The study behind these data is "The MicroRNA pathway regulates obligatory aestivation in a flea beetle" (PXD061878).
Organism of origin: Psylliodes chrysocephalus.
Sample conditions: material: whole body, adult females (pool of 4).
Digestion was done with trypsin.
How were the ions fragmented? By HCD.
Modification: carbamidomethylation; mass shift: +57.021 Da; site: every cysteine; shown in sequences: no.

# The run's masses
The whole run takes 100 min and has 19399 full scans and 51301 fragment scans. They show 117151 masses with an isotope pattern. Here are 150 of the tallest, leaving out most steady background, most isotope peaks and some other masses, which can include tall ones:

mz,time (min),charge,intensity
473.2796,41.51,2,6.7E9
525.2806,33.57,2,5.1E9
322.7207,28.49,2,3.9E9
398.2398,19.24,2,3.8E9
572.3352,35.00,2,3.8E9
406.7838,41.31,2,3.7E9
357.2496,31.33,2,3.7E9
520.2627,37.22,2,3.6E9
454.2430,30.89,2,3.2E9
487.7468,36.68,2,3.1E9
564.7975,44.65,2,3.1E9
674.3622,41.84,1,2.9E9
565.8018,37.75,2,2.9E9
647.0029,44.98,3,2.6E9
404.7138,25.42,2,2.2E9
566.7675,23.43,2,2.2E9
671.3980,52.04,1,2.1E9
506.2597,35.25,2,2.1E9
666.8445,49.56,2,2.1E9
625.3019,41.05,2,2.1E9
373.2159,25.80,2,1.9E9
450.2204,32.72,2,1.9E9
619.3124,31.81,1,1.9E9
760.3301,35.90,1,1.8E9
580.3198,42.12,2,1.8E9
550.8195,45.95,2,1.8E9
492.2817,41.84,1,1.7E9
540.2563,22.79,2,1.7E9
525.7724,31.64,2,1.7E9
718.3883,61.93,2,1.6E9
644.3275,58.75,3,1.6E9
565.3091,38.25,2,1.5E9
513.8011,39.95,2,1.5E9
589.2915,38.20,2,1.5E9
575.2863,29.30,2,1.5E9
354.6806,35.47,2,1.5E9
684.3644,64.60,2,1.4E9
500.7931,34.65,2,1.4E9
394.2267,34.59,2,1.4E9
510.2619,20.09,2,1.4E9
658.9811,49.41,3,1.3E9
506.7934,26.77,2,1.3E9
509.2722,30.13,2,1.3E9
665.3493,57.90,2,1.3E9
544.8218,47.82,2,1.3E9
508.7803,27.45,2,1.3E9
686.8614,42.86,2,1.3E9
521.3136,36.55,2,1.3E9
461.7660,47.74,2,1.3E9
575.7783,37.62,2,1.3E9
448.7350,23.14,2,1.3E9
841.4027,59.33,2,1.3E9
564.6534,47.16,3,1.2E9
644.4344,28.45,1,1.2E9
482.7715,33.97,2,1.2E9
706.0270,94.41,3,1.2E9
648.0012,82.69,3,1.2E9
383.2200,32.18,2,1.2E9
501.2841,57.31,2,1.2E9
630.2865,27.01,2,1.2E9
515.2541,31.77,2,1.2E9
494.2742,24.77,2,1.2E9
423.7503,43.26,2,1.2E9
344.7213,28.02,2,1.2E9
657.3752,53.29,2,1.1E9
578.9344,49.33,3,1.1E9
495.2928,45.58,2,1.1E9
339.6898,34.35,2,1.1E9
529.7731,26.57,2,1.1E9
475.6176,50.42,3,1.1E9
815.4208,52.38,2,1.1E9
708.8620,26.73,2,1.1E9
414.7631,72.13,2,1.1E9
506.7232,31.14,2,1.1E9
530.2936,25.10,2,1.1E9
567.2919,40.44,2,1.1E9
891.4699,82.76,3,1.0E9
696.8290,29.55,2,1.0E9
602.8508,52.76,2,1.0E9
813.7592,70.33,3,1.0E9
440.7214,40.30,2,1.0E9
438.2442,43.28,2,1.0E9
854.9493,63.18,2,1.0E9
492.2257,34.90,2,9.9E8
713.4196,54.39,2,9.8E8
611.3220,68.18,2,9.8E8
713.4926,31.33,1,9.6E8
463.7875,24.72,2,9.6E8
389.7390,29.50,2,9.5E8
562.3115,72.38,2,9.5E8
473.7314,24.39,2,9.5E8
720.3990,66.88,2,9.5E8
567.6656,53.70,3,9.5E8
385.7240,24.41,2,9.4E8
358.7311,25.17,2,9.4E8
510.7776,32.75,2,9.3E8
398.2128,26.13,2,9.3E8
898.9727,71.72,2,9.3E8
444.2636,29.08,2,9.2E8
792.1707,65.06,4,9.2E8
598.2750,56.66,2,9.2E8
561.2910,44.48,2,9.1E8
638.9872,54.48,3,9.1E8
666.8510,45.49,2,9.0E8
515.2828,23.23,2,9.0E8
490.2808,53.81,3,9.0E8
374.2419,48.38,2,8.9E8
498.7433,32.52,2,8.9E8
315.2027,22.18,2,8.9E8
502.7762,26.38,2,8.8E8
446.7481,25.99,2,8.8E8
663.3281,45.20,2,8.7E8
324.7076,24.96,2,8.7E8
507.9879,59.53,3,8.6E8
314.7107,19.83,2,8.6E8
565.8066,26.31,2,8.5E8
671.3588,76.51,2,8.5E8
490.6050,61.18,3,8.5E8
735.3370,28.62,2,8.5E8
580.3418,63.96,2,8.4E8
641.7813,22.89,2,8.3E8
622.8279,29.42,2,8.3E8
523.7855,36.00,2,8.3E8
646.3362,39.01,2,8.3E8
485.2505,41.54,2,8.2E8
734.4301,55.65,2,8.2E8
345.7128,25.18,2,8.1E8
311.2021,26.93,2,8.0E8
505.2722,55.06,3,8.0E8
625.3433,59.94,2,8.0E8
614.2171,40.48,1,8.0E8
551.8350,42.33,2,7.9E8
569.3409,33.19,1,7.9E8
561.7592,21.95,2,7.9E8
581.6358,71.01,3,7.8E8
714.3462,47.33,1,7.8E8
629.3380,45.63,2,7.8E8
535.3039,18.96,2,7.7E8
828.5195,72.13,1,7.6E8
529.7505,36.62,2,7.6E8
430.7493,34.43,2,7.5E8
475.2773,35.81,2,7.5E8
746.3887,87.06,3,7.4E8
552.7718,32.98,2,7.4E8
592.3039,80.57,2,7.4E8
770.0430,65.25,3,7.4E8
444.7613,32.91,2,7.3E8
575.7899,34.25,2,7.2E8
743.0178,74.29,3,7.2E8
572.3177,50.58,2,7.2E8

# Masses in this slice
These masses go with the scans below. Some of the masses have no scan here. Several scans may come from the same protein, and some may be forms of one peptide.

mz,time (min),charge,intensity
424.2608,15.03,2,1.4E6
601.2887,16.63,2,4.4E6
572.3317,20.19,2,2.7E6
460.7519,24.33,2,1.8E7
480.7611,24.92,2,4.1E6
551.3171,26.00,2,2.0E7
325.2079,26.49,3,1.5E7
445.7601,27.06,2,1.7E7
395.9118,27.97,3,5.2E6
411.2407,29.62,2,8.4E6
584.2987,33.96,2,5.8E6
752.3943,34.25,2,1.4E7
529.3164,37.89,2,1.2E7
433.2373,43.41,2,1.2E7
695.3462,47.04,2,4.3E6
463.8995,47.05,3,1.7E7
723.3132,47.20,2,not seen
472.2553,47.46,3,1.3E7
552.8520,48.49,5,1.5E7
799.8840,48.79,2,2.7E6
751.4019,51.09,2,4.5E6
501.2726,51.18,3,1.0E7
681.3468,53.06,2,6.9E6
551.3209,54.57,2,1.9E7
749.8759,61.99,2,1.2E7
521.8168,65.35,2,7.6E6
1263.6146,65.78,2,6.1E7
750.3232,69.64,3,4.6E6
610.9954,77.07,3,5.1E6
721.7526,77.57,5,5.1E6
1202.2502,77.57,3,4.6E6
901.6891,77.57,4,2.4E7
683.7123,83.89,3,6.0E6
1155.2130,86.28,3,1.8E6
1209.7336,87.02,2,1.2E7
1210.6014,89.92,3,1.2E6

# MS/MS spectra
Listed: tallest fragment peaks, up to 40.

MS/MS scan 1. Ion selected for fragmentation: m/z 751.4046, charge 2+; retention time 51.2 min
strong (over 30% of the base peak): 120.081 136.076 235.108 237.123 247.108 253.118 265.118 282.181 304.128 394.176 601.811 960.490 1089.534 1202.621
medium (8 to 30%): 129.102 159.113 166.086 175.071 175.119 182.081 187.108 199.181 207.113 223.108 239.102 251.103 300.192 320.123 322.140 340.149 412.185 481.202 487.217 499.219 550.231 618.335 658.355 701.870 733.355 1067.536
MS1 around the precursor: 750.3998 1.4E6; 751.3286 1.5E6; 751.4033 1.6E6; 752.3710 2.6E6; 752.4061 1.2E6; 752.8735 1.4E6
Proposed peptide: VSILENLDKWER (confidence 0.99)
Source protein: Cyclic nucleotide-binding domain-containing protein (PSYICH_LOCUS13090, A0A9P0D6M5)
Ions assigned: y8+ = 1089.534; b3-H2O+ = 282.181; y9+ = 1202.621; y7+ = 960.490; y9++ = 601.811; y11++ = 701.870; y4+ = 618.335; y10++ = 658.355; y1+ = 175.119; b3+ = 300.192; b2+ = 187.108; a2+ = 159.113

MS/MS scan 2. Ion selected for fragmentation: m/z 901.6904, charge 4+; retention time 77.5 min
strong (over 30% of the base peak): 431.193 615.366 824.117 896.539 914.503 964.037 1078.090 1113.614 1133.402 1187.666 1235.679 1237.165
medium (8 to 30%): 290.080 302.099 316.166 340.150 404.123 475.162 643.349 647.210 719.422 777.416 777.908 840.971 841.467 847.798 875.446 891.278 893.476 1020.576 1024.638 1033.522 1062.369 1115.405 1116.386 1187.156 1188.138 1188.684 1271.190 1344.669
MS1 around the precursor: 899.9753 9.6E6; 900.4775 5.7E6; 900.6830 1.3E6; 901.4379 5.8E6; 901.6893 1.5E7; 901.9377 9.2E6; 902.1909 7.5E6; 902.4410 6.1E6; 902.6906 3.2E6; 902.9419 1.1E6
Proposed peptide: ELDEGDCENAPFADLVFQDHIYKPAIPLMVR via the M+1 peak (confidence 0.90)
Source protein: Uncharacterized protein (PSYICH_LOCUS9320, A0A9P0CUV9)
Ions assigned: y21++ = 1235.679; y8+ = 896.539; y15++ = 914.503; y5+ = 615.366; y20++ M+1 = 1187.666; y16++ = 964.037; y19++ = 1113.614; y21+++ = 824.117; y18++ = 1078.090; PFAD internal = 431.193; b10+ = 1133.402; y20++ = 1187.156; b3-H2O+ = 340.150; y17++ = 1020.576; b10-H2O+ = 1115.405; b10-NH3+ = 1116.386; y12++ = 719.422; APF internal = 316.166; y9+ = 1024.638; CEN internal = 404.123; DEG internal = 302.099; y14++ M+1 = 841.467; b9+ = 1062.369; CENA internal = 475.162; y22++ = 1271.190; PFADLV internal = 643.349; y14++ = 840.971; y22+++ = 847.798; CE internal = 290.080

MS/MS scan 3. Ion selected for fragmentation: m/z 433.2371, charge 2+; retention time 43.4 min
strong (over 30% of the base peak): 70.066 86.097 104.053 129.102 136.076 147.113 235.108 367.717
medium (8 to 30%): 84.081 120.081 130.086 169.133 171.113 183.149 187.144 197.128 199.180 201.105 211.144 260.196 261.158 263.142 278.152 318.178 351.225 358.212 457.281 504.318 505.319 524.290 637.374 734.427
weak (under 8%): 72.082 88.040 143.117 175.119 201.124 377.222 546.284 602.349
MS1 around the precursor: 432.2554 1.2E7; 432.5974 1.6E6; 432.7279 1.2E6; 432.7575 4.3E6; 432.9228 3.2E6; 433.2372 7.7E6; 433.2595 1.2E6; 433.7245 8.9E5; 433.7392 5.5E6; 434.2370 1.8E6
Proposed peptide: MPIFVMK (confidence 0.99)
Source protein: AB hydrolase-1 domain-containing protein (PSYICH_LOCUS15651, A0A9P0D7Y3)
Ions assigned: imm. M = 104.053; imm. L/I = 86.097; y6++ = 367.717; imm. P = 70.066; y1+ = 147.113; y1-H2O+ = 129.102; PI-CO internal = 183.149; imm. F = 120.081; y4+ = 524.290; PIF internal = 358.212; y1-NH3+ = 130.086; y6+ = 734.427; PI internal = 211.144; y2+ = 278.152; imm. K-NH3 = 84.081; PIFV internal = 457.281; y5+ = 637.374; IF internal = 261.158; a2+ = 201.105; imm. V = 72.082; y3+ = 377.222

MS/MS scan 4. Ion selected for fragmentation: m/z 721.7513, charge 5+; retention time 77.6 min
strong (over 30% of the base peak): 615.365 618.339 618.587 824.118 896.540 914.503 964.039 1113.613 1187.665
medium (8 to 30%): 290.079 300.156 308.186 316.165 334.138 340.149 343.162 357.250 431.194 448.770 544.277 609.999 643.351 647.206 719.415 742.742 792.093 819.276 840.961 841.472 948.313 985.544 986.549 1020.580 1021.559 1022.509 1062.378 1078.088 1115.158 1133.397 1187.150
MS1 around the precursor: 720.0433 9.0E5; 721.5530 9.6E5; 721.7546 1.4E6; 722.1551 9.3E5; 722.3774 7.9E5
Proposed peptide: ELDEGDCENAPFADLVFQDHIYKPAIPLMVR via the M+2 peak (confidence 0.85); ELDEGDCEN[+0.9840]APFADLVFQDHIYKPAIPLMVR via the M+1 peak (confidence 0.05)
The 1 Da shift has two readings: isotope or deamidation.
Source protein: Uncharacterized protein (PSYICH_LOCUS9320, A0A9P0CUV9)
Ions assigned (best match): y5+ = 615.365; y8+ = 896.540; y21+++ = 824.118; y15++ = 914.503; y19++ = 1113.613; y16++ = 964.039; y5++ = 308.186; PFAD internal = 431.194; y18++ = 1078.088; y12++ = 719.415; APF internal = 316.165; b3-H2O+ = 340.149; y15+++ = 609.999; y20++ = 1187.150; y17++ = 1020.580; PFADL internal = 544.277; b9+ = 1062.378; y19+++ = 742.742; b10+ = 1133.397; b7+ = 819.276; ADL internal = 300.156; y14++ = 840.961; y8++ = 448.770; b8+ = 948.313; CE internal = 290.079; FAD internal = 334.138

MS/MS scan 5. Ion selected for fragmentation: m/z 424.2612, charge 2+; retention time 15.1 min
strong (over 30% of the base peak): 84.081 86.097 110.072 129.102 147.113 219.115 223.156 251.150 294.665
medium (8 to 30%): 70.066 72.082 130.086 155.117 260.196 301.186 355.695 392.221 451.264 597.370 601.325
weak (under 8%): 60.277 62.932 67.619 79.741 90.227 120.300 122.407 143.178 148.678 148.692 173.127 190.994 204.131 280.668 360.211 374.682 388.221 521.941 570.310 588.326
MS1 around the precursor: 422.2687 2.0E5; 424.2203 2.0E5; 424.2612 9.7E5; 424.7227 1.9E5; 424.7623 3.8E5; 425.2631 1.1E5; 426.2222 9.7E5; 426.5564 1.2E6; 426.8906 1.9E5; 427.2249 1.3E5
Proposed peptide: HLVTHLK (confidence 0.30)
Source protein: pseudouridine 5'-phosphatase (PSYICH_LOCUS3958, A0A9P0G553), if the peptide is right
Ions assigned: imm. H = 110.072; b2+ = 251.150; imm. L/I = 86.097; y1-H2O+ = 129.102; y1+ = 147.113; a2+ = 223.156; b5++ = 294.665; imm. K-NH3 = 84.081; y2+ = 260.196; y1-NH3+ = 130.086; imm. V = 72.082; y5+ = 597.370; b4+ = 451.264; b5-H2O+ = 570.310; b5+ = 588.326

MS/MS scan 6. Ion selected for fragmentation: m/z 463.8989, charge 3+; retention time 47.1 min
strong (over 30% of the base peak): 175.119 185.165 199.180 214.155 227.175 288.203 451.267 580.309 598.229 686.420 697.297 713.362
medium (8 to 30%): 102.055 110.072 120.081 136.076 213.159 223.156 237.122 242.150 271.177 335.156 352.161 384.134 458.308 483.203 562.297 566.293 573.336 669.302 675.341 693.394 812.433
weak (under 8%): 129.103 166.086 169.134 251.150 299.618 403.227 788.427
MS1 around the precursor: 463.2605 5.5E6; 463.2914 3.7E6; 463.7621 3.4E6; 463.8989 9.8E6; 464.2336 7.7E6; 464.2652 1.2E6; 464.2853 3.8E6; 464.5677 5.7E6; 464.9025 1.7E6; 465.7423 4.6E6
Proposed peptide: MDHVDVIEYLR (confidence 0.99)
Source protein: Ankyrin repeat protein (PSYICH_LOCUS1982, A0A9P0CG26)
Ions assigned: y4+ = 580.309; VI-CO internal = 185.165; y2+ = 288.203; b5+ = 598.229; b6+ = 697.297; y3+ = 451.267; y1+ = 175.119; VI internal = 213.159; imm. Y = 136.076; y4-H2O+ = 562.297; imm. H = 110.072; b3+ = 384.134; a6+ = 669.302; y5+ = 693.394; y2-NH3+ = 271.177; DHV internal = 352.161; b4+ = 483.203; imm. E = 102.055; b5++ = 299.618

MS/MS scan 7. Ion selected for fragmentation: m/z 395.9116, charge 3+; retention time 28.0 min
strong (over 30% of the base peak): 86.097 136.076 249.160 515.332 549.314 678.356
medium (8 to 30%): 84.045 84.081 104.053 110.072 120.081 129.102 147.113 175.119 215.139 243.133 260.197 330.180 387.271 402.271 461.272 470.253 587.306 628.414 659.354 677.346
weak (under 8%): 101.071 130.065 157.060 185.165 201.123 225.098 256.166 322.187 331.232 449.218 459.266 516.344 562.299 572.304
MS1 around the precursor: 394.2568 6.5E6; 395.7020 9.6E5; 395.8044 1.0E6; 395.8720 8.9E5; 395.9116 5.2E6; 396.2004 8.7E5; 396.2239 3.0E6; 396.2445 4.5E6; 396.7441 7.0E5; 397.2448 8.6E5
Proposed peptide: KVDTQVLAAIK (confidence 0.99)
Source protein: 60S ribosomal protein L6 (PSYICH_LOCUS9809, A0A9P0D5C6)
Ions assigned: imm. L/I = 86.097; y1-H2O+ = 129.102; y4+ = 402.271; imm. Q-NH3 = 84.045; y1+ = 147.113; imm. K-NH3 = 84.081; y2+ = 260.197; b5+ = 572.304; imm. Q = 101.071; LAA internal = 256.166; y3+ = 331.232

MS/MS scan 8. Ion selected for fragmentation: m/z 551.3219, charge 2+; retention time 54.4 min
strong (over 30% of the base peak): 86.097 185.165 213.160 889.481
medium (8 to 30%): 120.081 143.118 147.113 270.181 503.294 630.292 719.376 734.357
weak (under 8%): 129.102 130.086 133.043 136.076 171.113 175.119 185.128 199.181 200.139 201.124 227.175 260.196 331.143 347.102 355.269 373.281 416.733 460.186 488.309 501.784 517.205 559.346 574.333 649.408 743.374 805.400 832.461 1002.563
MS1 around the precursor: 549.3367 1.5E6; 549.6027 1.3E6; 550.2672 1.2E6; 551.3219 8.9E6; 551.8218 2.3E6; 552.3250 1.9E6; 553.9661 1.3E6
Proposed peptide: VLGLCADILK (confidence 0.99)
Source protein: Cyclic nucleotide-binding domain-containing protein (PSYICH_LOCUS13090, A0A9P0D6M5)
Ions assigned: a2+ = 185.165; imm. L/I = 86.097; y8+ = 889.481; b2+ = 213.160; y6+ = 719.376; b3+ = 270.181; LG-CO internal = 143.118; y1+ = 147.113; y9+ = 1002.563; y1-H2O+ = 129.102; CAD internal = 347.102; imm. C(cam) = 133.043; IL-CO internal = 199.181; y5+ = 559.346; LG internal = 171.113; y3+ = 373.281; y7+ = 832.461; y2+ = 260.196; GLC internal = 331.143; LCAD internal = 460.186; IL internal = 227.175; y9++ = 501.784; y4+ = 488.309; y7++ = 416.733; y3-H2O+ = 355.269; y1-NH3+ = 130.086

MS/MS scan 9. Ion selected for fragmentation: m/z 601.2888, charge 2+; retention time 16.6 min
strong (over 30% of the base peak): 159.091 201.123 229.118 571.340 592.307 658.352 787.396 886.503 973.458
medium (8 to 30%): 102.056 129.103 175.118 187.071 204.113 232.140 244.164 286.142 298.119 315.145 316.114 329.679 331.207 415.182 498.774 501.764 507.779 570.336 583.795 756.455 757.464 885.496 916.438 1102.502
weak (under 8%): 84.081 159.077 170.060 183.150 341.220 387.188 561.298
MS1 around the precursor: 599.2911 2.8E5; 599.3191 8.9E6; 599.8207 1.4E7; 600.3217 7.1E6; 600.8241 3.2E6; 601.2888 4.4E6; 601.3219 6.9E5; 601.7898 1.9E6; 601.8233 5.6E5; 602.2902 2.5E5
Proposed peptide: VEGEEPTEVGR (confidence 0.99)
Source protein: Cyclic nucleotide-binding domain-containing protein (PSYICH_LOCUS13090, A0A9P0D6M5)
Ions assigned: y6+ = 658.352; a2+ = 201.123; y9+ = 973.458; b2+ = 229.118; y7+ = 787.396; y2+ = 232.140; y6++ = 329.679; EGE internal = 316.114; b3+ = 286.142; y1+ = 175.118; y3+ = 331.207; EG internal = 187.071; imm. E = 102.056; y10+ = 1102.502; b4+ = 415.182; y8+ = 916.438; y5+ = 561.298; a4+ = 387.188; EG-CO internal = 159.077

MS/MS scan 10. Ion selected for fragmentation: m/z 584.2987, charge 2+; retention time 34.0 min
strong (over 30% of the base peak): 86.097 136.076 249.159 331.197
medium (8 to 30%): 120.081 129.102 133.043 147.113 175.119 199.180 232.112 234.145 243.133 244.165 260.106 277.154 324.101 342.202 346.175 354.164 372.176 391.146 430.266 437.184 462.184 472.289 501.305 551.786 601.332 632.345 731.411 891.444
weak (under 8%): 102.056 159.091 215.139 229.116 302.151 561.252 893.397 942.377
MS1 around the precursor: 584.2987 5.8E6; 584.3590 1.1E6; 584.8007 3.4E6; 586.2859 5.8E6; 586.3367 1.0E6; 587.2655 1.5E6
Proposed peptide: IYCVMAVPSK (confidence 0.99)
Source protein: Uncharacterized protein (PSYICH_LOCUS9320, A0A9P0CUV9)
Ions assigned: y3+ = 331.197; imm. L/I = 86.097; a2+ = 249.159; imm. Y = 136.076; y8+ = 891.444; imm. C(cam) = 133.043; b2+ = 277.154; y6+ = 632.345; y7+ = 731.411; CVMA internal = 462.184; y1+ = 147.113; y1-H2O+ = 129.102; CV-CO internal = 232.112; b3+ = 437.184; y4+ = 430.266; CV internal = 260.106; YC internal = 324.101; y5+ = 501.305; y2+ = 234.145; CVM internal = 391.146; VMA internal = 302.151

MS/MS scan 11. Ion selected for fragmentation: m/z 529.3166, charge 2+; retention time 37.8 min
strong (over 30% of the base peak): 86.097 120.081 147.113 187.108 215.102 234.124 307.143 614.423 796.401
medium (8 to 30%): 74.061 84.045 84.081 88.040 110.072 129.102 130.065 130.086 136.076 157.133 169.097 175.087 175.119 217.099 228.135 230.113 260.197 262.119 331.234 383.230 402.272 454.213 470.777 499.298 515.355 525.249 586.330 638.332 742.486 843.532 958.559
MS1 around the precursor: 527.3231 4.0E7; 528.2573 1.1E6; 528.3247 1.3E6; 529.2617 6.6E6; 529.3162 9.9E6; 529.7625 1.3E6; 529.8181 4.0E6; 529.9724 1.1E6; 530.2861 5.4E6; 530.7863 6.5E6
Relative to scan 7, this peptide measures about 128.09 Da lighter. Shared peaks include scan 7's y1+, y2+, y3+ and y4+.
Proposed peptide: VDTQVLAAIK (confidence 0.99)
Source protein: 60S ribosomal protein L6 (PSYICH_LOCUS9809, A0A9P0D5C6)
Ions assigned: imm. L/I = 86.097; b2+ = 215.102; y6+ = 614.423; y1+ = 147.113; a2+ = 187.108; y5+ = 515.355; imm. D = 88.040; y8+ = 843.532; y1-H2O+ = 129.102; y4+ = 402.272; y9+ = 958.559; y9-H2O++ = 470.777; y1-NH3+ = 130.086; y7+ = 742.486; y3+ = 331.234; imm. T = 74.061; y2+ = 260.197; imm. Q-NH3 = 84.045; imm. K-NH3 = 84.081
Likely interfering peptide: NFGTLAFCK, charge 2, m/z 529.26; its peaks: b2+ = 262.119; y2+ = 307.143; y3+ = 454.213; y4+ = 525.249; y5+ = 638.332; y7+ = 796.401

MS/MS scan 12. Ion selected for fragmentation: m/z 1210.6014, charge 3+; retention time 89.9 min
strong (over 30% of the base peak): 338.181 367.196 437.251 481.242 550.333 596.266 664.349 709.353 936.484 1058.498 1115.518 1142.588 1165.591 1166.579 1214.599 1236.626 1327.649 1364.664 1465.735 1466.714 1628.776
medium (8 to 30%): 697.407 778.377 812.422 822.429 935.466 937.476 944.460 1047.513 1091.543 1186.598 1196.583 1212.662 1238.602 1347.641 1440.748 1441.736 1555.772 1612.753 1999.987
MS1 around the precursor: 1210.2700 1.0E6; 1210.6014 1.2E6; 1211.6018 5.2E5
Proposed peptide: VTHVLFDMDGVLLDTETLYTQATQNILDNYGK via the M+2 peak (confidence 0.99)
Source protein: pseudouridine 5'-phosphatase (PSYICH_LOCUS3958, A0A9P0G553)
Ions assigned: b11+ = 1214.599; y11+ = 1236.626; y13+ = 1465.735; y6+ = 709.353; y5+ = 596.266; y10+ = 1165.591; y8+ = 936.484; b12+ = 1327.649; y14+ = 1628.776; y12+ = 1364.664; y4+ = 481.242; b4+ = 437.251; b3+ = 338.181; b9+ = 1058.498; b12++ = 664.349; b5+ = 550.333; y3+ = 367.196; b10+ = 1115.518; b13+ = 1440.748; y7+ = 822.429; a11+ = 1186.598; b7+ = 812.422; b6+ = 697.407; y12-NH3+ = 1347.641; b14+ = 1555.772; b21++ = 1196.583; y9-NH3+ = 1047.513; b18+ = 1999.987

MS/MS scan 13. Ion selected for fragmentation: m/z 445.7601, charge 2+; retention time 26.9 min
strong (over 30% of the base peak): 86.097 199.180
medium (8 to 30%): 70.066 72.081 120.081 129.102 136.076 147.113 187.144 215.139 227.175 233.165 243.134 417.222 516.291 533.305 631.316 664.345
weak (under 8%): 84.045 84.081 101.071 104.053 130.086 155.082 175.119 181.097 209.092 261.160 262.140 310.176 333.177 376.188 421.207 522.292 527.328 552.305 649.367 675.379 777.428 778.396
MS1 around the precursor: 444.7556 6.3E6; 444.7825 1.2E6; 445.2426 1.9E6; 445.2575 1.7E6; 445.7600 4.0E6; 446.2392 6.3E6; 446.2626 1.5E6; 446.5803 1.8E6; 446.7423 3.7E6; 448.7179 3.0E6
Proposed peptide: ILMGSTIR (confidence 0.98)
Source protein: Cyclic nucleotide-binding domain-containing protein (PSYICH_LOCUS13090, A0A9P0D6M5)
Ions assigned: imm. L/I = 86.097; a2+ = 199.180; TI-CO internal = 187.144; y6+ = 664.345; b2+ = 227.175; TI internal = 215.139; y5+ = 533.305; y1+ = 175.119; y7+ = 777.428; imm. M = 104.053

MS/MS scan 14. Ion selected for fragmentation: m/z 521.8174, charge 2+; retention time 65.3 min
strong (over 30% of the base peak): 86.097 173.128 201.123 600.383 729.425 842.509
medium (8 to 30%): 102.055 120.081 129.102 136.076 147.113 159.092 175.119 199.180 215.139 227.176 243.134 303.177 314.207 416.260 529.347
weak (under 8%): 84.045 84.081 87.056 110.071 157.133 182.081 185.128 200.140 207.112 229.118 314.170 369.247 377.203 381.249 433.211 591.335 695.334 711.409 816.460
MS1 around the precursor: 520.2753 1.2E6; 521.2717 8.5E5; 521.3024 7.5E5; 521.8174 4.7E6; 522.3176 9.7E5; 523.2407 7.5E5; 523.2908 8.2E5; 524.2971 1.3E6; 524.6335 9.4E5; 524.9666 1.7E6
Proposed peptide: SLLEALLQR (confidence 0.99)
Source protein: G protein-coupled receptor kinase (PSYICH_LOCUS716, A0A9P0CEM9)
Ions assigned: a2+ = 173.128; imm. L/I = 86.097; b2+ = 201.123; y6+ = 729.425; y5+ = 600.383; y7+ = 842.509; LE internal = 243.134; LE-CO internal = 215.139; y4+ = 529.347; y3+ = 416.260; LL-CO internal = 199.180; imm. E = 102.055; y1+ = 175.119; y2+ = 303.177; LL internal = 227.176; b3+ = 314.207; LEA internal = 314.170; imm. E-H2O = 84.045; y6-H2O+ = 711.409; AL internal = 185.128; AL-CO internal = 157.133

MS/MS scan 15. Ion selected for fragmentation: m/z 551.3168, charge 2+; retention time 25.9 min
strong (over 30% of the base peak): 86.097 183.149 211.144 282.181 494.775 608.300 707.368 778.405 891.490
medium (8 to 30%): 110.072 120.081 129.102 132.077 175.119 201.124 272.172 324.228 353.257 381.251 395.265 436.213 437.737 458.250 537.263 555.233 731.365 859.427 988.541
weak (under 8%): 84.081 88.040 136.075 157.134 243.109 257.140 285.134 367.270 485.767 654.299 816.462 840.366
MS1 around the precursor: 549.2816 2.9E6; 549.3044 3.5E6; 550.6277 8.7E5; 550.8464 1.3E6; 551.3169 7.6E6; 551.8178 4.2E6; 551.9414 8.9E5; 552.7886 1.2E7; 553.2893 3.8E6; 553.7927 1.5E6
Proposed peptide: IPIAVATSSSR (confidence 0.99)
Source protein: pseudouridine 5'-phosphatase (PSYICH_LOCUS3958, A0A9P0G553)
Ions assigned: y8+ = 778.405; a2+ = 183.149; b2+ = 211.144; y10++ = 494.775; y6+ = 608.300; imm. L/I = 86.097; y7+ = 707.368; PIA internal = 282.181; y9+ = 891.490; y5+ = 537.263; PIAV internal = 381.251; b4+ = 395.265; y10+ = 988.541; y1+ = 175.119; b3+ = 324.228; y9-NH3++ = 437.737; y4+ = 436.213; a4+ = 367.270; y10-H2O++ = 485.767

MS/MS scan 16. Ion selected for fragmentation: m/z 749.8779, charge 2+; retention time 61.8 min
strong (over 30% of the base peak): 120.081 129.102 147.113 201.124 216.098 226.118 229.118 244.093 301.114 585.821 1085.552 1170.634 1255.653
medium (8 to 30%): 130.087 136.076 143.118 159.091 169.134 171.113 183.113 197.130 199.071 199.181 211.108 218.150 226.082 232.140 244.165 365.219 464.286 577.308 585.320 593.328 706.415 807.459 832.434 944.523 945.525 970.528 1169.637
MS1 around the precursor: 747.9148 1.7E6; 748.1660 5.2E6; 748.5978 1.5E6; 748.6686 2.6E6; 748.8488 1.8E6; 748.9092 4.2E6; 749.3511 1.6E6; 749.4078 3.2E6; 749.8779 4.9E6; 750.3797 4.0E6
Proposed peptide: NEGLDYTIEVFAK (confidence 0.99)
Source protein: Uncharacterized protein (PSYICH_LOCUS9320, A0A9P0CUV9)
Ions assigned: b2+ = 244.093; LD internal = 229.118; y2-NH3+ = 201.124; b3+ = 301.114; a2+ = 216.098; imm. F = 120.081; y1-H2O+ = 129.102; y9+ = 1085.552; y11+ = 1255.653; y1+ = 147.113; y3+ = 365.219; b2-H2O+ = 226.082; y7+ = 807.459; y2+ = 218.150; imm. Y = 136.076; y8+ = 970.528; y4+ = 464.286; GL-CO internal = 143.118; y5+ = 593.328; y6+ = 706.415; GL internal = 171.113; y1-NH3+ = 130.087

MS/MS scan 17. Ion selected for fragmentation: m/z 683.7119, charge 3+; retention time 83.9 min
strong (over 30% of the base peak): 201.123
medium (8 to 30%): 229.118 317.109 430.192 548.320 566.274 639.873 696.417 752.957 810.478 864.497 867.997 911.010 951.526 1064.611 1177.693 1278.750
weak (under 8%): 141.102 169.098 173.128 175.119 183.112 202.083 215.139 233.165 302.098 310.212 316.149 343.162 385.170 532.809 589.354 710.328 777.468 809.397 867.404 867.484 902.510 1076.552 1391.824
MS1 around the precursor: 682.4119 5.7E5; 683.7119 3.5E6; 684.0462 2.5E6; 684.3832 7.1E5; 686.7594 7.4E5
Proposed peptide: DLSNDILTLLSSTKPYIR (confidence 0.99)
Source protein: AP-3 complex subunit delta (PSYICH_LOCUS11893, A0A9P0D132)
Ions assigned: a2+ = 201.123; y16++ = 911.010; b2+ = 229.118; y12++ = 696.417; y8+ = 951.526; y9+ = 1064.611; SND internal = 317.109; y4+ = 548.320; y11++ = 639.873; y11+ = 1278.750; b4+ = 430.192; y10+ = 1177.693; y13++ = 752.957; y14++ = 810.478; y7+ = 864.497; y1+ = 175.119; y10++ = 589.354; NDI internal = 343.162; y15++ = 867.484; y12+ = 1391.824; y9++ = 532.809; y6+ = 777.468; b3+ = 316.149; LT internal = 215.139; SN internal = 202.083

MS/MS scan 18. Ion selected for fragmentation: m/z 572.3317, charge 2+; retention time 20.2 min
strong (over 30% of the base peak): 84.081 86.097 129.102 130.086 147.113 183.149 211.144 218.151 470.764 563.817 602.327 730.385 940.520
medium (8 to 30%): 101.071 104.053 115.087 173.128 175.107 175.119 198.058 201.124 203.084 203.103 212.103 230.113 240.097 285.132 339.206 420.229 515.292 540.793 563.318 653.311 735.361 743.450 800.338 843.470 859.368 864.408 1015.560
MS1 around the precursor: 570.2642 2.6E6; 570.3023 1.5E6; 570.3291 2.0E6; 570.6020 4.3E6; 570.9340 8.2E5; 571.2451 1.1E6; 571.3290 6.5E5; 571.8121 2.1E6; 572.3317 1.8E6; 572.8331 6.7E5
Proposed peptide: KGNTPLIMAAK (confidence 0.99)
Source protein: Ankyrin repeat protein (PSYICH_LOCUS1982, A0A9P0CG26)
Ions assigned: y9-H2O++ = 470.764; y1-H2O+ = 129.102; imm. L/I = 86.097; imm. K-NH3 = 84.081; y1+ = 147.113; PL-CO internal = 183.149; prec-NH3++ = 563.817; PL internal = 211.144; y1-NH3+ = 130.086; y2+ = 218.151; imm. M = 104.053; y10+ = 1015.560; y7+ = 743.450; MA internal = 203.084; y4+ = 420.229; y2-NH3+ = 201.124

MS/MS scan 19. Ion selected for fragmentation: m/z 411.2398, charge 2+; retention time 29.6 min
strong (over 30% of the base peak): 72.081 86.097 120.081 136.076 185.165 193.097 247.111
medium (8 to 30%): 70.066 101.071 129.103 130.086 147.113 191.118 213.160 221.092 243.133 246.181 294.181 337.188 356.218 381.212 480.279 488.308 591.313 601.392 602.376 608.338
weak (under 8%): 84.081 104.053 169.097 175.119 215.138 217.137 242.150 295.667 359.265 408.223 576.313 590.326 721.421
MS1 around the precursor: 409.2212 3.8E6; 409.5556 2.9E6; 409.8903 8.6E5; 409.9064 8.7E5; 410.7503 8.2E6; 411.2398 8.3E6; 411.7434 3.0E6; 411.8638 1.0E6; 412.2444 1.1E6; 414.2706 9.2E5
Proposed peptide: GYIEIVK (confidence 0.90)
Source protein: Ankyrin repeat protein (PSYICH_LOCUS1982, A0A9P0CG26)
Ions assigned: a2+ = 193.097; imm. L/I = 86.097; IV-CO internal = 185.165; imm. V = 72.081; imm. Y = 136.076; y1+ = 147.113; y5+ = 601.392; IV internal = 213.160; IE internal = 243.133; y2+ = 246.181; b2+ = 221.092; y1-H2O+ = 129.103; y4+ = 488.308; IEI internal = 356.218; y1-NH3+ = 130.086; y3+ = 359.265; imm. K-NH3 = 84.081; IE-CO internal = 215.138

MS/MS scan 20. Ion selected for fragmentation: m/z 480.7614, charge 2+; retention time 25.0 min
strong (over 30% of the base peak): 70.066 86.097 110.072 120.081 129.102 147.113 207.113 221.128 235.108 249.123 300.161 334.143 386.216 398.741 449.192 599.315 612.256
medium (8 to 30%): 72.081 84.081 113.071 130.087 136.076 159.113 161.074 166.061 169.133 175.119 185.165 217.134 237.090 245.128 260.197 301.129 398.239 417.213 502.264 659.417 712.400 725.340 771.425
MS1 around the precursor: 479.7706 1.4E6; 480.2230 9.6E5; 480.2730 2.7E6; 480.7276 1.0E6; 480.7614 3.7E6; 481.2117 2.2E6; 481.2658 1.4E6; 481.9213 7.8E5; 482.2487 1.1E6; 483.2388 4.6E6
Proposed peptide: TFIPPTER (confidence 0.95)
Source protein: Uncharacterized protein (PSYICH_LOCUS9320, A0A9P0CUV9)
Ions assigned: imm. L/I = 86.097; b2+ = 249.123; y5+ = 599.315; a2+ = 221.128; imm. F = 120.081; y5++ = 300.161; imm. P = 70.066; y1+ = 175.119; y4+ = 502.264; y6+ = 712.400

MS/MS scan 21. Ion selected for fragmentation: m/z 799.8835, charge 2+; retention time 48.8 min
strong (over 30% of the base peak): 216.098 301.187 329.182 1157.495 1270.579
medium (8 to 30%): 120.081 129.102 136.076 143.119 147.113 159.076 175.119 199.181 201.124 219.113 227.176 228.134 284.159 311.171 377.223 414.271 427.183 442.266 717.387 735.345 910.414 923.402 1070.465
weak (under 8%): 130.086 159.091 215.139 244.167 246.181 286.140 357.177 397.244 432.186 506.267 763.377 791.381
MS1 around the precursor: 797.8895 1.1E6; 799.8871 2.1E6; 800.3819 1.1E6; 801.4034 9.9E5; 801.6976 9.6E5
Proposed peptide: TGGLISFCQEEMVK (confidence 0.99)
Source protein: AB hydrolase-1 domain-containing protein (PSYICH_LOCUS15651, A0A9P0D7Y3)
Ions assigned: y9+ = 1157.495; b4+ = 329.182; b3+ = 216.098; a4+ = 301.187; y10+ = 1270.579; y8+ = 1070.465; y7+ = 923.402; y1+ = 147.113; imm. F = 120.081; a5+ = 414.271; y1-H2O+ = 129.102; b4-H2O+ = 311.171; GGL internal = 228.134; b5+ = 442.266; IS internal = 201.124; b2+ = 159.076; LI-CO internal = 199.181; y3+ = 377.223; LI internal = 227.176; y1-NH3+ = 130.086; y2+ = 246.181; y4+ = 506.267

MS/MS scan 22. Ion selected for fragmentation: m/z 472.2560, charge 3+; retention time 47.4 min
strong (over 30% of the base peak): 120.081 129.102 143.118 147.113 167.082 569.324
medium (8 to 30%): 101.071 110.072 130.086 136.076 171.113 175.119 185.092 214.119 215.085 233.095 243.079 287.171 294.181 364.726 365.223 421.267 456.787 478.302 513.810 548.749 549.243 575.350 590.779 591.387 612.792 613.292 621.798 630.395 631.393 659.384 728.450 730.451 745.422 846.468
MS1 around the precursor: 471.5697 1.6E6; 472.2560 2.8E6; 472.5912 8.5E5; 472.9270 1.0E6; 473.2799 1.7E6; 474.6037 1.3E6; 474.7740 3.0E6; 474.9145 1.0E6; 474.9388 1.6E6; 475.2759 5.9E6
Proposed peptide: EMQNALHILAFK (confidence 0.99)
Source protein: Ankyrin repeat protein (PSYICH_LOCUS1982, A0A9P0CG26)
Ions assigned: y10-NH3++ = 569.324; imm. F = 120.081; y1+ = 147.113; y1-H2O+ = 129.102; y1-NH3+ = 130.086; y3+ = 365.223; y6+ = 728.450; y6++ = 364.726; y2+ = 294.181; y8++ = 456.787; imm. Q = 101.071; imm. H = 110.072; a2+ = 233.095; y5+ = 591.387; y9++ = 513.810; b2-H2O+ = 243.079; y4+ = 478.302; y7++ = 421.267

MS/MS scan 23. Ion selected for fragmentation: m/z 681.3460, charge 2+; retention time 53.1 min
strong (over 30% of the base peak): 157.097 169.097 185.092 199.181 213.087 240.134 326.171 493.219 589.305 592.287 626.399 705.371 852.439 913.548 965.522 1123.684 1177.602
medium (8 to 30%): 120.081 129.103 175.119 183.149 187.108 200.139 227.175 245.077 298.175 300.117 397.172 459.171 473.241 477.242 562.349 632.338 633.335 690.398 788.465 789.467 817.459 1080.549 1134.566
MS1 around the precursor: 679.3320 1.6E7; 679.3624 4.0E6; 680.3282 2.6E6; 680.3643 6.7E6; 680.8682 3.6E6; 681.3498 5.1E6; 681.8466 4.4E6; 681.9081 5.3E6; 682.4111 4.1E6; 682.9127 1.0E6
Proposed peptide: PSPDIFLVCASR (confidence 0.99)
Source protein: pseudouridine 5'-phosphatase (PSYICH_LOCUS3958, A0A9P0G553)
Ions assigned: y7+ = 852.439; PD internal = 213.087; y10+ = 1177.602; y10++ = 589.305; y6+ = 705.371; b2+ = 185.092; y5+ = 592.287; a2+ = 157.097; PDI internal = 326.171; y4+ = 493.219; y8+ = 965.522; y9+ = 1080.549; y1+ = 175.119; b4+ = 397.172; imm. F = 120.081; PDIF internal = 473.241; SPD internal = 300.117

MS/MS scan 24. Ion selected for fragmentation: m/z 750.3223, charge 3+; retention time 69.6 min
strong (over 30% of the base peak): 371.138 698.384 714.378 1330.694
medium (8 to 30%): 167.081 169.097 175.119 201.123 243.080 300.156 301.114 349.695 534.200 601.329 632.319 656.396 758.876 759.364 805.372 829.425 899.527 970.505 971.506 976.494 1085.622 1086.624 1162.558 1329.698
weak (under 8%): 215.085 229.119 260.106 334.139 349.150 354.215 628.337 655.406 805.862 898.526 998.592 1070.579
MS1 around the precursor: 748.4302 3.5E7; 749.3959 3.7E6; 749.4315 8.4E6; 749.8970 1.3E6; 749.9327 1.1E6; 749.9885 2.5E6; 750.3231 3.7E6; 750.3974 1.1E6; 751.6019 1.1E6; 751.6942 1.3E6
Proposed peptide: no confident match

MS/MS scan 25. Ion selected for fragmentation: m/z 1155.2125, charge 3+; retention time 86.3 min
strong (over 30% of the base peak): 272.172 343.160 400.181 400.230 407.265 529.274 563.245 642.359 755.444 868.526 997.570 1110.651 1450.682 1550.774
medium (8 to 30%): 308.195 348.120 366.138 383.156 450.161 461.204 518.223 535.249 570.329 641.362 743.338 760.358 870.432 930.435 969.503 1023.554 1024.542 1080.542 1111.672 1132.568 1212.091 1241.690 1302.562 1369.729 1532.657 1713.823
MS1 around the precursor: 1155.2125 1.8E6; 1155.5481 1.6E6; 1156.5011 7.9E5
Proposed peptide: NDIGYPPLVYACEQEDNDQMLELLIEQPR via the M+1 peak (confidence 0.98)
Source protein: Ankyrin repeat protein (PSYICH_LOCUS1982, A0A9P0CG26)
Ions assigned: y5+ = 642.359; y4+ = 529.274; y2+ = 272.172; y8+ = 997.570; y24++ = 1450.682; y6+ = 755.444; y7+ = 868.526; b5+ = 563.245; y3+ = 400.230; b4+ = 400.181; y9+ = 1110.651; PPLV internal = 407.265; b3+ = 343.160; b9+ = 969.503; a5+ = 535.249; y10+ = 1241.690; PPL internal = 308.195; PPLVY internal = 570.329; b10+ = 1132.568; y11+ = 1369.729; PPLVYA internal = 641.362; b8+ = 870.432; y14+ = 1713.823; b4-NH3+ = 383.156

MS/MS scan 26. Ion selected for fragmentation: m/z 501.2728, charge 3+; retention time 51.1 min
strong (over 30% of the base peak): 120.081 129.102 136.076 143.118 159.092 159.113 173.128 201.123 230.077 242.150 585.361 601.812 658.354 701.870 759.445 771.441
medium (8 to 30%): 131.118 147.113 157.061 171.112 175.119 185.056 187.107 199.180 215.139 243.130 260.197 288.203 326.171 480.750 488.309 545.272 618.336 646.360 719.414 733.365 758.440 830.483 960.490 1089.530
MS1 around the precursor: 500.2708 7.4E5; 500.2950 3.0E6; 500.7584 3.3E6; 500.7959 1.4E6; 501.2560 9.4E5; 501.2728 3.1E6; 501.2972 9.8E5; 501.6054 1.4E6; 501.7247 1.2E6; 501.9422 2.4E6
Same neutral mass as scan 1, in a different charge state and at about the same time. The peaks in common include that scan's b2+, y1+, y4+, y7+, y8+, y9++, y10++ and y11++.
Proposed peptide: VSILENLDKWER (confidence 0.99)
Source protein: Cyclic nucleotide-binding domain-containing protein (PSYICH_LOCUS13090, A0A9P0D6M5)
Ions assigned: imm. W = 159.092; y9++ = 601.812; y11++ = 701.870; y10++ = 658.354; a2+ = 159.113; y1+ = 175.119; y8++ = 545.272; b2+ = 187.107; y8+ = 1089.530; y7+ = 960.490; y5+ = 733.365; y4+ = 618.336; y7++ = 480.750

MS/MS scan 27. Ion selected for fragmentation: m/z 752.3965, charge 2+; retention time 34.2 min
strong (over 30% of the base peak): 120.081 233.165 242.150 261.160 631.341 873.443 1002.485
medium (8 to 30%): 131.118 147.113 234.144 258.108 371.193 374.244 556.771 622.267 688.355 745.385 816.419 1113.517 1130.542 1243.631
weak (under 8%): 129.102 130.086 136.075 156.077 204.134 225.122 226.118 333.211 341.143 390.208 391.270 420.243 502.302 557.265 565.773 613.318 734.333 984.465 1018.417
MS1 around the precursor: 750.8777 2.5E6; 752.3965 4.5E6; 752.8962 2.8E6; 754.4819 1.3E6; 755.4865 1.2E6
Proposed peptide: FLLQEGANPNSVSK (confidence 0.99)
Source protein: Ankyrin repeat protein (PSYICH_LOCUS1982, A0A9P0CG26)
Ions assigned: b2+ = 261.160; a2+ = 233.165; b5+ = 631.341; y10+ = 1002.485; b8+ = 873.443; imm. F = 120.081; LQ internal = 242.150; y11-NH3+ = 1113.517; y11+ = 1130.542; y2+ = 234.144; y12+ = 1243.631; y7+ = 745.385; y11-H2O++ = 556.771; b3+ = 374.244; y1+ = 147.113; y8+ = 816.419; b6+ = 688.355; QE internal = 258.108; LQE internal = 371.193; y10-H2O+ = 984.465; y1-H2O+ = 129.102; y4+ = 420.243; y11-NH3++ = 557.265; y11++ = 565.773; b4+ = 502.302; y1-NH3+ = 130.086; y6-H2O+ = 613.318; y3+ = 333.211

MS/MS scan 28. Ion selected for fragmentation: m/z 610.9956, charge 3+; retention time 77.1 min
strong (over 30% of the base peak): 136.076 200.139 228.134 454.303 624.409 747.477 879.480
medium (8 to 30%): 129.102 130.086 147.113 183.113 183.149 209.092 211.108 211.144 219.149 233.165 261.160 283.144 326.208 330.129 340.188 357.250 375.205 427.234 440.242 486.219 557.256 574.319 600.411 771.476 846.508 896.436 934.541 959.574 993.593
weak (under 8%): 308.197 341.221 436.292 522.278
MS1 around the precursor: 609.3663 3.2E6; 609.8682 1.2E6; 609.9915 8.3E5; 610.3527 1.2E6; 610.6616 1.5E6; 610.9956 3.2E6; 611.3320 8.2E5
Proposed peptide: NLEEAPIEYFGLPPLK via the M+1 peak (confidence 0.99)
Source protein: pseudouridine 5'-phosphatase (PSYICH_LOCUS3958, A0A9P0G553)
Ions assigned: y4+ = 454.303; b2+ = 228.134; imm. Y = 136.076; y6+ = 624.409; a2+ = 200.139; y7+ = 771.476; b5+ = 557.256; y1+ = 147.113; PI-CO internal = 183.149; PIE internal = 340.188; y8+ = 934.541; y1-H2O+ = 129.102; PI internal = 211.144; y3+ = 357.250; b2-NH3+ = 211.108; y1-NH3+ = 130.086; EEA internal = 330.129; b8+ = 896.436; b4+ = 486.219; y4-H2O+ = 436.292; LPP internal = 308.197

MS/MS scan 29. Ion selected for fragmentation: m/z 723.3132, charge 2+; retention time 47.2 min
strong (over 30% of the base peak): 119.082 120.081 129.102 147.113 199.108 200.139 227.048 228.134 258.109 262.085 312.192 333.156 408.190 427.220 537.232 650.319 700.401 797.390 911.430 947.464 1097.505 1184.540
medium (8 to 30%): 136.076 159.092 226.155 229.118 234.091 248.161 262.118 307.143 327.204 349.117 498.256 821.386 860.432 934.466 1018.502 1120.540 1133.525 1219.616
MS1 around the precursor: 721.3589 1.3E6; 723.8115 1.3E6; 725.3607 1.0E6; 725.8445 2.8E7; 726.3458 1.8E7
Proposed peptide: TCSWNFLETCK (confidence 0.99)
Source protein: Ankyrin repeat protein (PSYICH_LOCUS1982, A0A9P0CG26)
Ions assigned: y9+ = 1184.540; b2+ = 262.085; y1-H2O+ = 129.102; y3+ = 408.190; y7+ = 911.430; y4+ = 537.232; imm. F = 120.081; y5+ = 650.319; y8+ = 1097.505; y1+ = 147.113; y6+ = 797.390; imm. W = 159.092; y2+ = 307.143; b3+ = 349.117; a2+ = 234.091
Likely interfering peptide: NIVWISECVAQK, charge 2, m/z 723.87; its peaks: b2+ = 228.134; b3+ = 327.204; y7+ = 821.386; y8+ = 934.466; y9+ = 1120.540; y10+ = 1219.616

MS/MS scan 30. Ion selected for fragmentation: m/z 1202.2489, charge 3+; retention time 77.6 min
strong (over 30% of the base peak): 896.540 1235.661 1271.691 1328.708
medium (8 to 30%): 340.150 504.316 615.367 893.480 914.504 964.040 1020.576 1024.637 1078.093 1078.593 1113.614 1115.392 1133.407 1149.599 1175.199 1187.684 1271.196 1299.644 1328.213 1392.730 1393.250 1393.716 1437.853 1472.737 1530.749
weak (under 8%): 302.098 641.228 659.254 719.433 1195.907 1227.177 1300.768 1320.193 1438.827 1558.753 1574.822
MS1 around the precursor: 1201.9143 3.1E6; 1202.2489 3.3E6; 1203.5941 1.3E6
Proposed peptide: ELDEGDCENAPFADLVFQDHIYKPAIPLMVR via the M+2 peak (confidence 0.99)
Source protein: Uncharacterized protein (PSYICH_LOCUS9320, A0A9P0CUV9)
Ions assigned: y21++ = 1235.661; y8+ = 896.540; y22++ M+1 = 1271.691; y23++ M+1 = 1328.708; y10+ = 1187.684; y5+ = 615.367; y22++ = 1271.196; y15++ = 914.504; b10-H2O+ = 1115.392; y23++ = 1328.213; y18++ M+1 = 1078.593; b10+ = 1133.407; b3-H2O+ = 340.150; y17++ = 1020.576; y19++ = 1113.614; y9+ = 1024.637; y12+ = 1437.853; y24++ = 1392.730; y18++ = 1078.093; y9-NH3++ = 504.316; y25++ = 1472.737; y16++ = 964.040; y27++ = 1558.753; y21-NH3++ = 1227.177; prec-NH3+++ = 1195.907; DEG internal = 302.098; y12++ = 719.433; y11+ = 1300.768; b6+ = 659.254

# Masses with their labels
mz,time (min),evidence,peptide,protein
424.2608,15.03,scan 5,HLVTHLK (only a guess),"pseudouridine 5'-phosphatase (A0A9P0G553), if the peptide is right"
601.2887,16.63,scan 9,VEGEEPTEVGR,Cyclic nucleotide-binding domain-containing protein (A0A9P0D6M5)
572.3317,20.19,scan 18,KGNTPLIMAAK,Ankyrin repeat protein (A0A9P0CG26)
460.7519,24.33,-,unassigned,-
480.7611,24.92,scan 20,TFIPPTER,Uncharacterized protein (A0A9P0CUV9)
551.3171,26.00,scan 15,IPIAVATSSSR,pseudouridine 5'-phosphatase (A0A9P0G553)
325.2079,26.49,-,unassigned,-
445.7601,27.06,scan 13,ILMGSTIR,Cyclic nucleotide-binding domain-containing protein (A0A9P0D6M5)
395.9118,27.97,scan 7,KVDTQVLAAIK,60S ribosomal protein L6 (A0A9P0D5C6)
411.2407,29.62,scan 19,GYIEIVK,Ankyrin repeat protein (A0A9P0CG26)
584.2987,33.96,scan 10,IYCVMAVPSK,Uncharacterized protein (A0A9P0CUV9)
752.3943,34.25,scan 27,FLLQEGANPNSVSK,Ankyrin repeat protein (A0A9P0CG26)
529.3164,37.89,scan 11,VDTQVLAAIK,60S ribosomal protein L6 (A0A9P0D5C6)
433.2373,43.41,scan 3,MPIFVMK,AB hydrolase-1 domain-containing protein (A0A9P0D7Y3)
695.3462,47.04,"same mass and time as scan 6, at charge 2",MDHVDVIEYLR,Ankyrin repeat protein (A0A9P0CG26)
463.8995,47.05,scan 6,MDHVDVIEYLR,Ankyrin repeat protein (A0A9P0CG26)
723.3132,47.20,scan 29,TCSWNFLETCK,Ankyrin repeat protein (A0A9P0CG26)
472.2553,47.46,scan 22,EMQNALHILAFK,Ankyrin repeat protein (A0A9P0CG26)
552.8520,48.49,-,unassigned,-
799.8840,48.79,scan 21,TGGLISFCQEEMVK,AB hydrolase-1 domain-containing protein (A0A9P0D7Y3)
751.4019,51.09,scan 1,VSILENLDKWER,Cyclic nucleotide-binding domain-containing protein (A0A9P0D6M5)
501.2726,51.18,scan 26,VSILENLDKWER,Cyclic nucleotide-binding domain-containing protein (A0A9P0D6M5)
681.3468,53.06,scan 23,PSPDIFLVCASR,pseudouridine 5'-phosphatase (A0A9P0G553)
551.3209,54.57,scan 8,VLGLCADILK,Cyclic nucleotide-binding domain-containing protein (A0A9P0D6M5)
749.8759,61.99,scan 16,NEGLDYTIEVFAK,Uncharacterized protein (A0A9P0CUV9)
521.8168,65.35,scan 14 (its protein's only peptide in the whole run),SLLEALLQR,G protein-coupled receptor kinase (A0A9P0CEM9) (rests on one peptide)
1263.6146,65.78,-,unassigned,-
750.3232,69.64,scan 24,unassigned,-
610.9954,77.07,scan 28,NLEEAPIEYFGLPPLK via the M+1 peak,pseudouridine 5'-phosphatase (A0A9P0G553)
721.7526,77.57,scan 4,ELDEGDCENAPFADLVFQDHIYKPAIPLMVR via the M+2 peak,Uncharacterized protein (A0A9P0CUV9)
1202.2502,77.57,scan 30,ELDEGDCENAPFADLVFQDHIYKPAIPLMVR via the M+2 peak,Uncharacterized protein (A0A9P0CUV9)
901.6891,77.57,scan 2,ELDEGDCENAPFADLVFQDHIYKPAIPLMVR via the M+1 peak,Uncharacterized protein (A0A9P0CUV9)
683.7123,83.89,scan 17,DLSNDILTLLSSTKPYIR,AP-3 complex subunit delta (A0A9P0D132)
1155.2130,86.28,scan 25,NDIGYPPLVYACEQEDNDQMLELLIEQPR via the M+1 peak,Ankyrin repeat protein (A0A9P0CG26)
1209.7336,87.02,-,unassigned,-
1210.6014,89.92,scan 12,VTHVLFDMDGVLLDTETLYTQATQNILDNYGK via the M+2 peak,pseudouridine 5'-phosphatase (A0A9P0G553)

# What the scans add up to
- Scans 1, 8, 9, 13 and 26: 4 peptides of Cyclic nucleotide-binding domain-containing protein (PSYICH_LOCUS13090, A0A9P0D6M5). These scans cover residues 225-232, 244-255, 298-308 and 349-358 of its 372 residues.
- Scans 2, 4, 10, 16, 20 and 30: 4 peptides of Uncharacterized protein (PSYICH_LOCUS9320, A0A9P0CUV9). These scans cover residues 34-72, 84-93 and 122-134 of its 138 residues.
- Scans 3 and 21: 2 peptides of AB hydrolase-1 domain-containing protein (PSYICH_LOCUS15651, A0A9P0D7Y3). These scans cover residues 236-249 and 256-262 of its 350 residues.
- Scans 6, 18, 19, 22, 25, 27 and 29: 7 peptides of Ankyrin repeat protein (PSYICH_LOCUS1982, A0A9P0CG26). These scans cover residues 40-68, 78-89, 113-134, 154-164 and 191-211 of its 306 residues.
- Scans 7 and 11: 2 peptides of 60S ribosomal protein L6 (PSYICH_LOCUS9809, A0A9P0D5C6). These scans cover residues 224-234 of its 263 residues.
- Scans 12, 15, 23 and 28: 4 peptides of pseudouridine 5'-phosphatase (PSYICH_LOCUS3958, A0A9P0G553). These scans cover residues 11-42, 110-120, 154-165 and 217-232 of its 234 residues. Scan 5 may belong here too.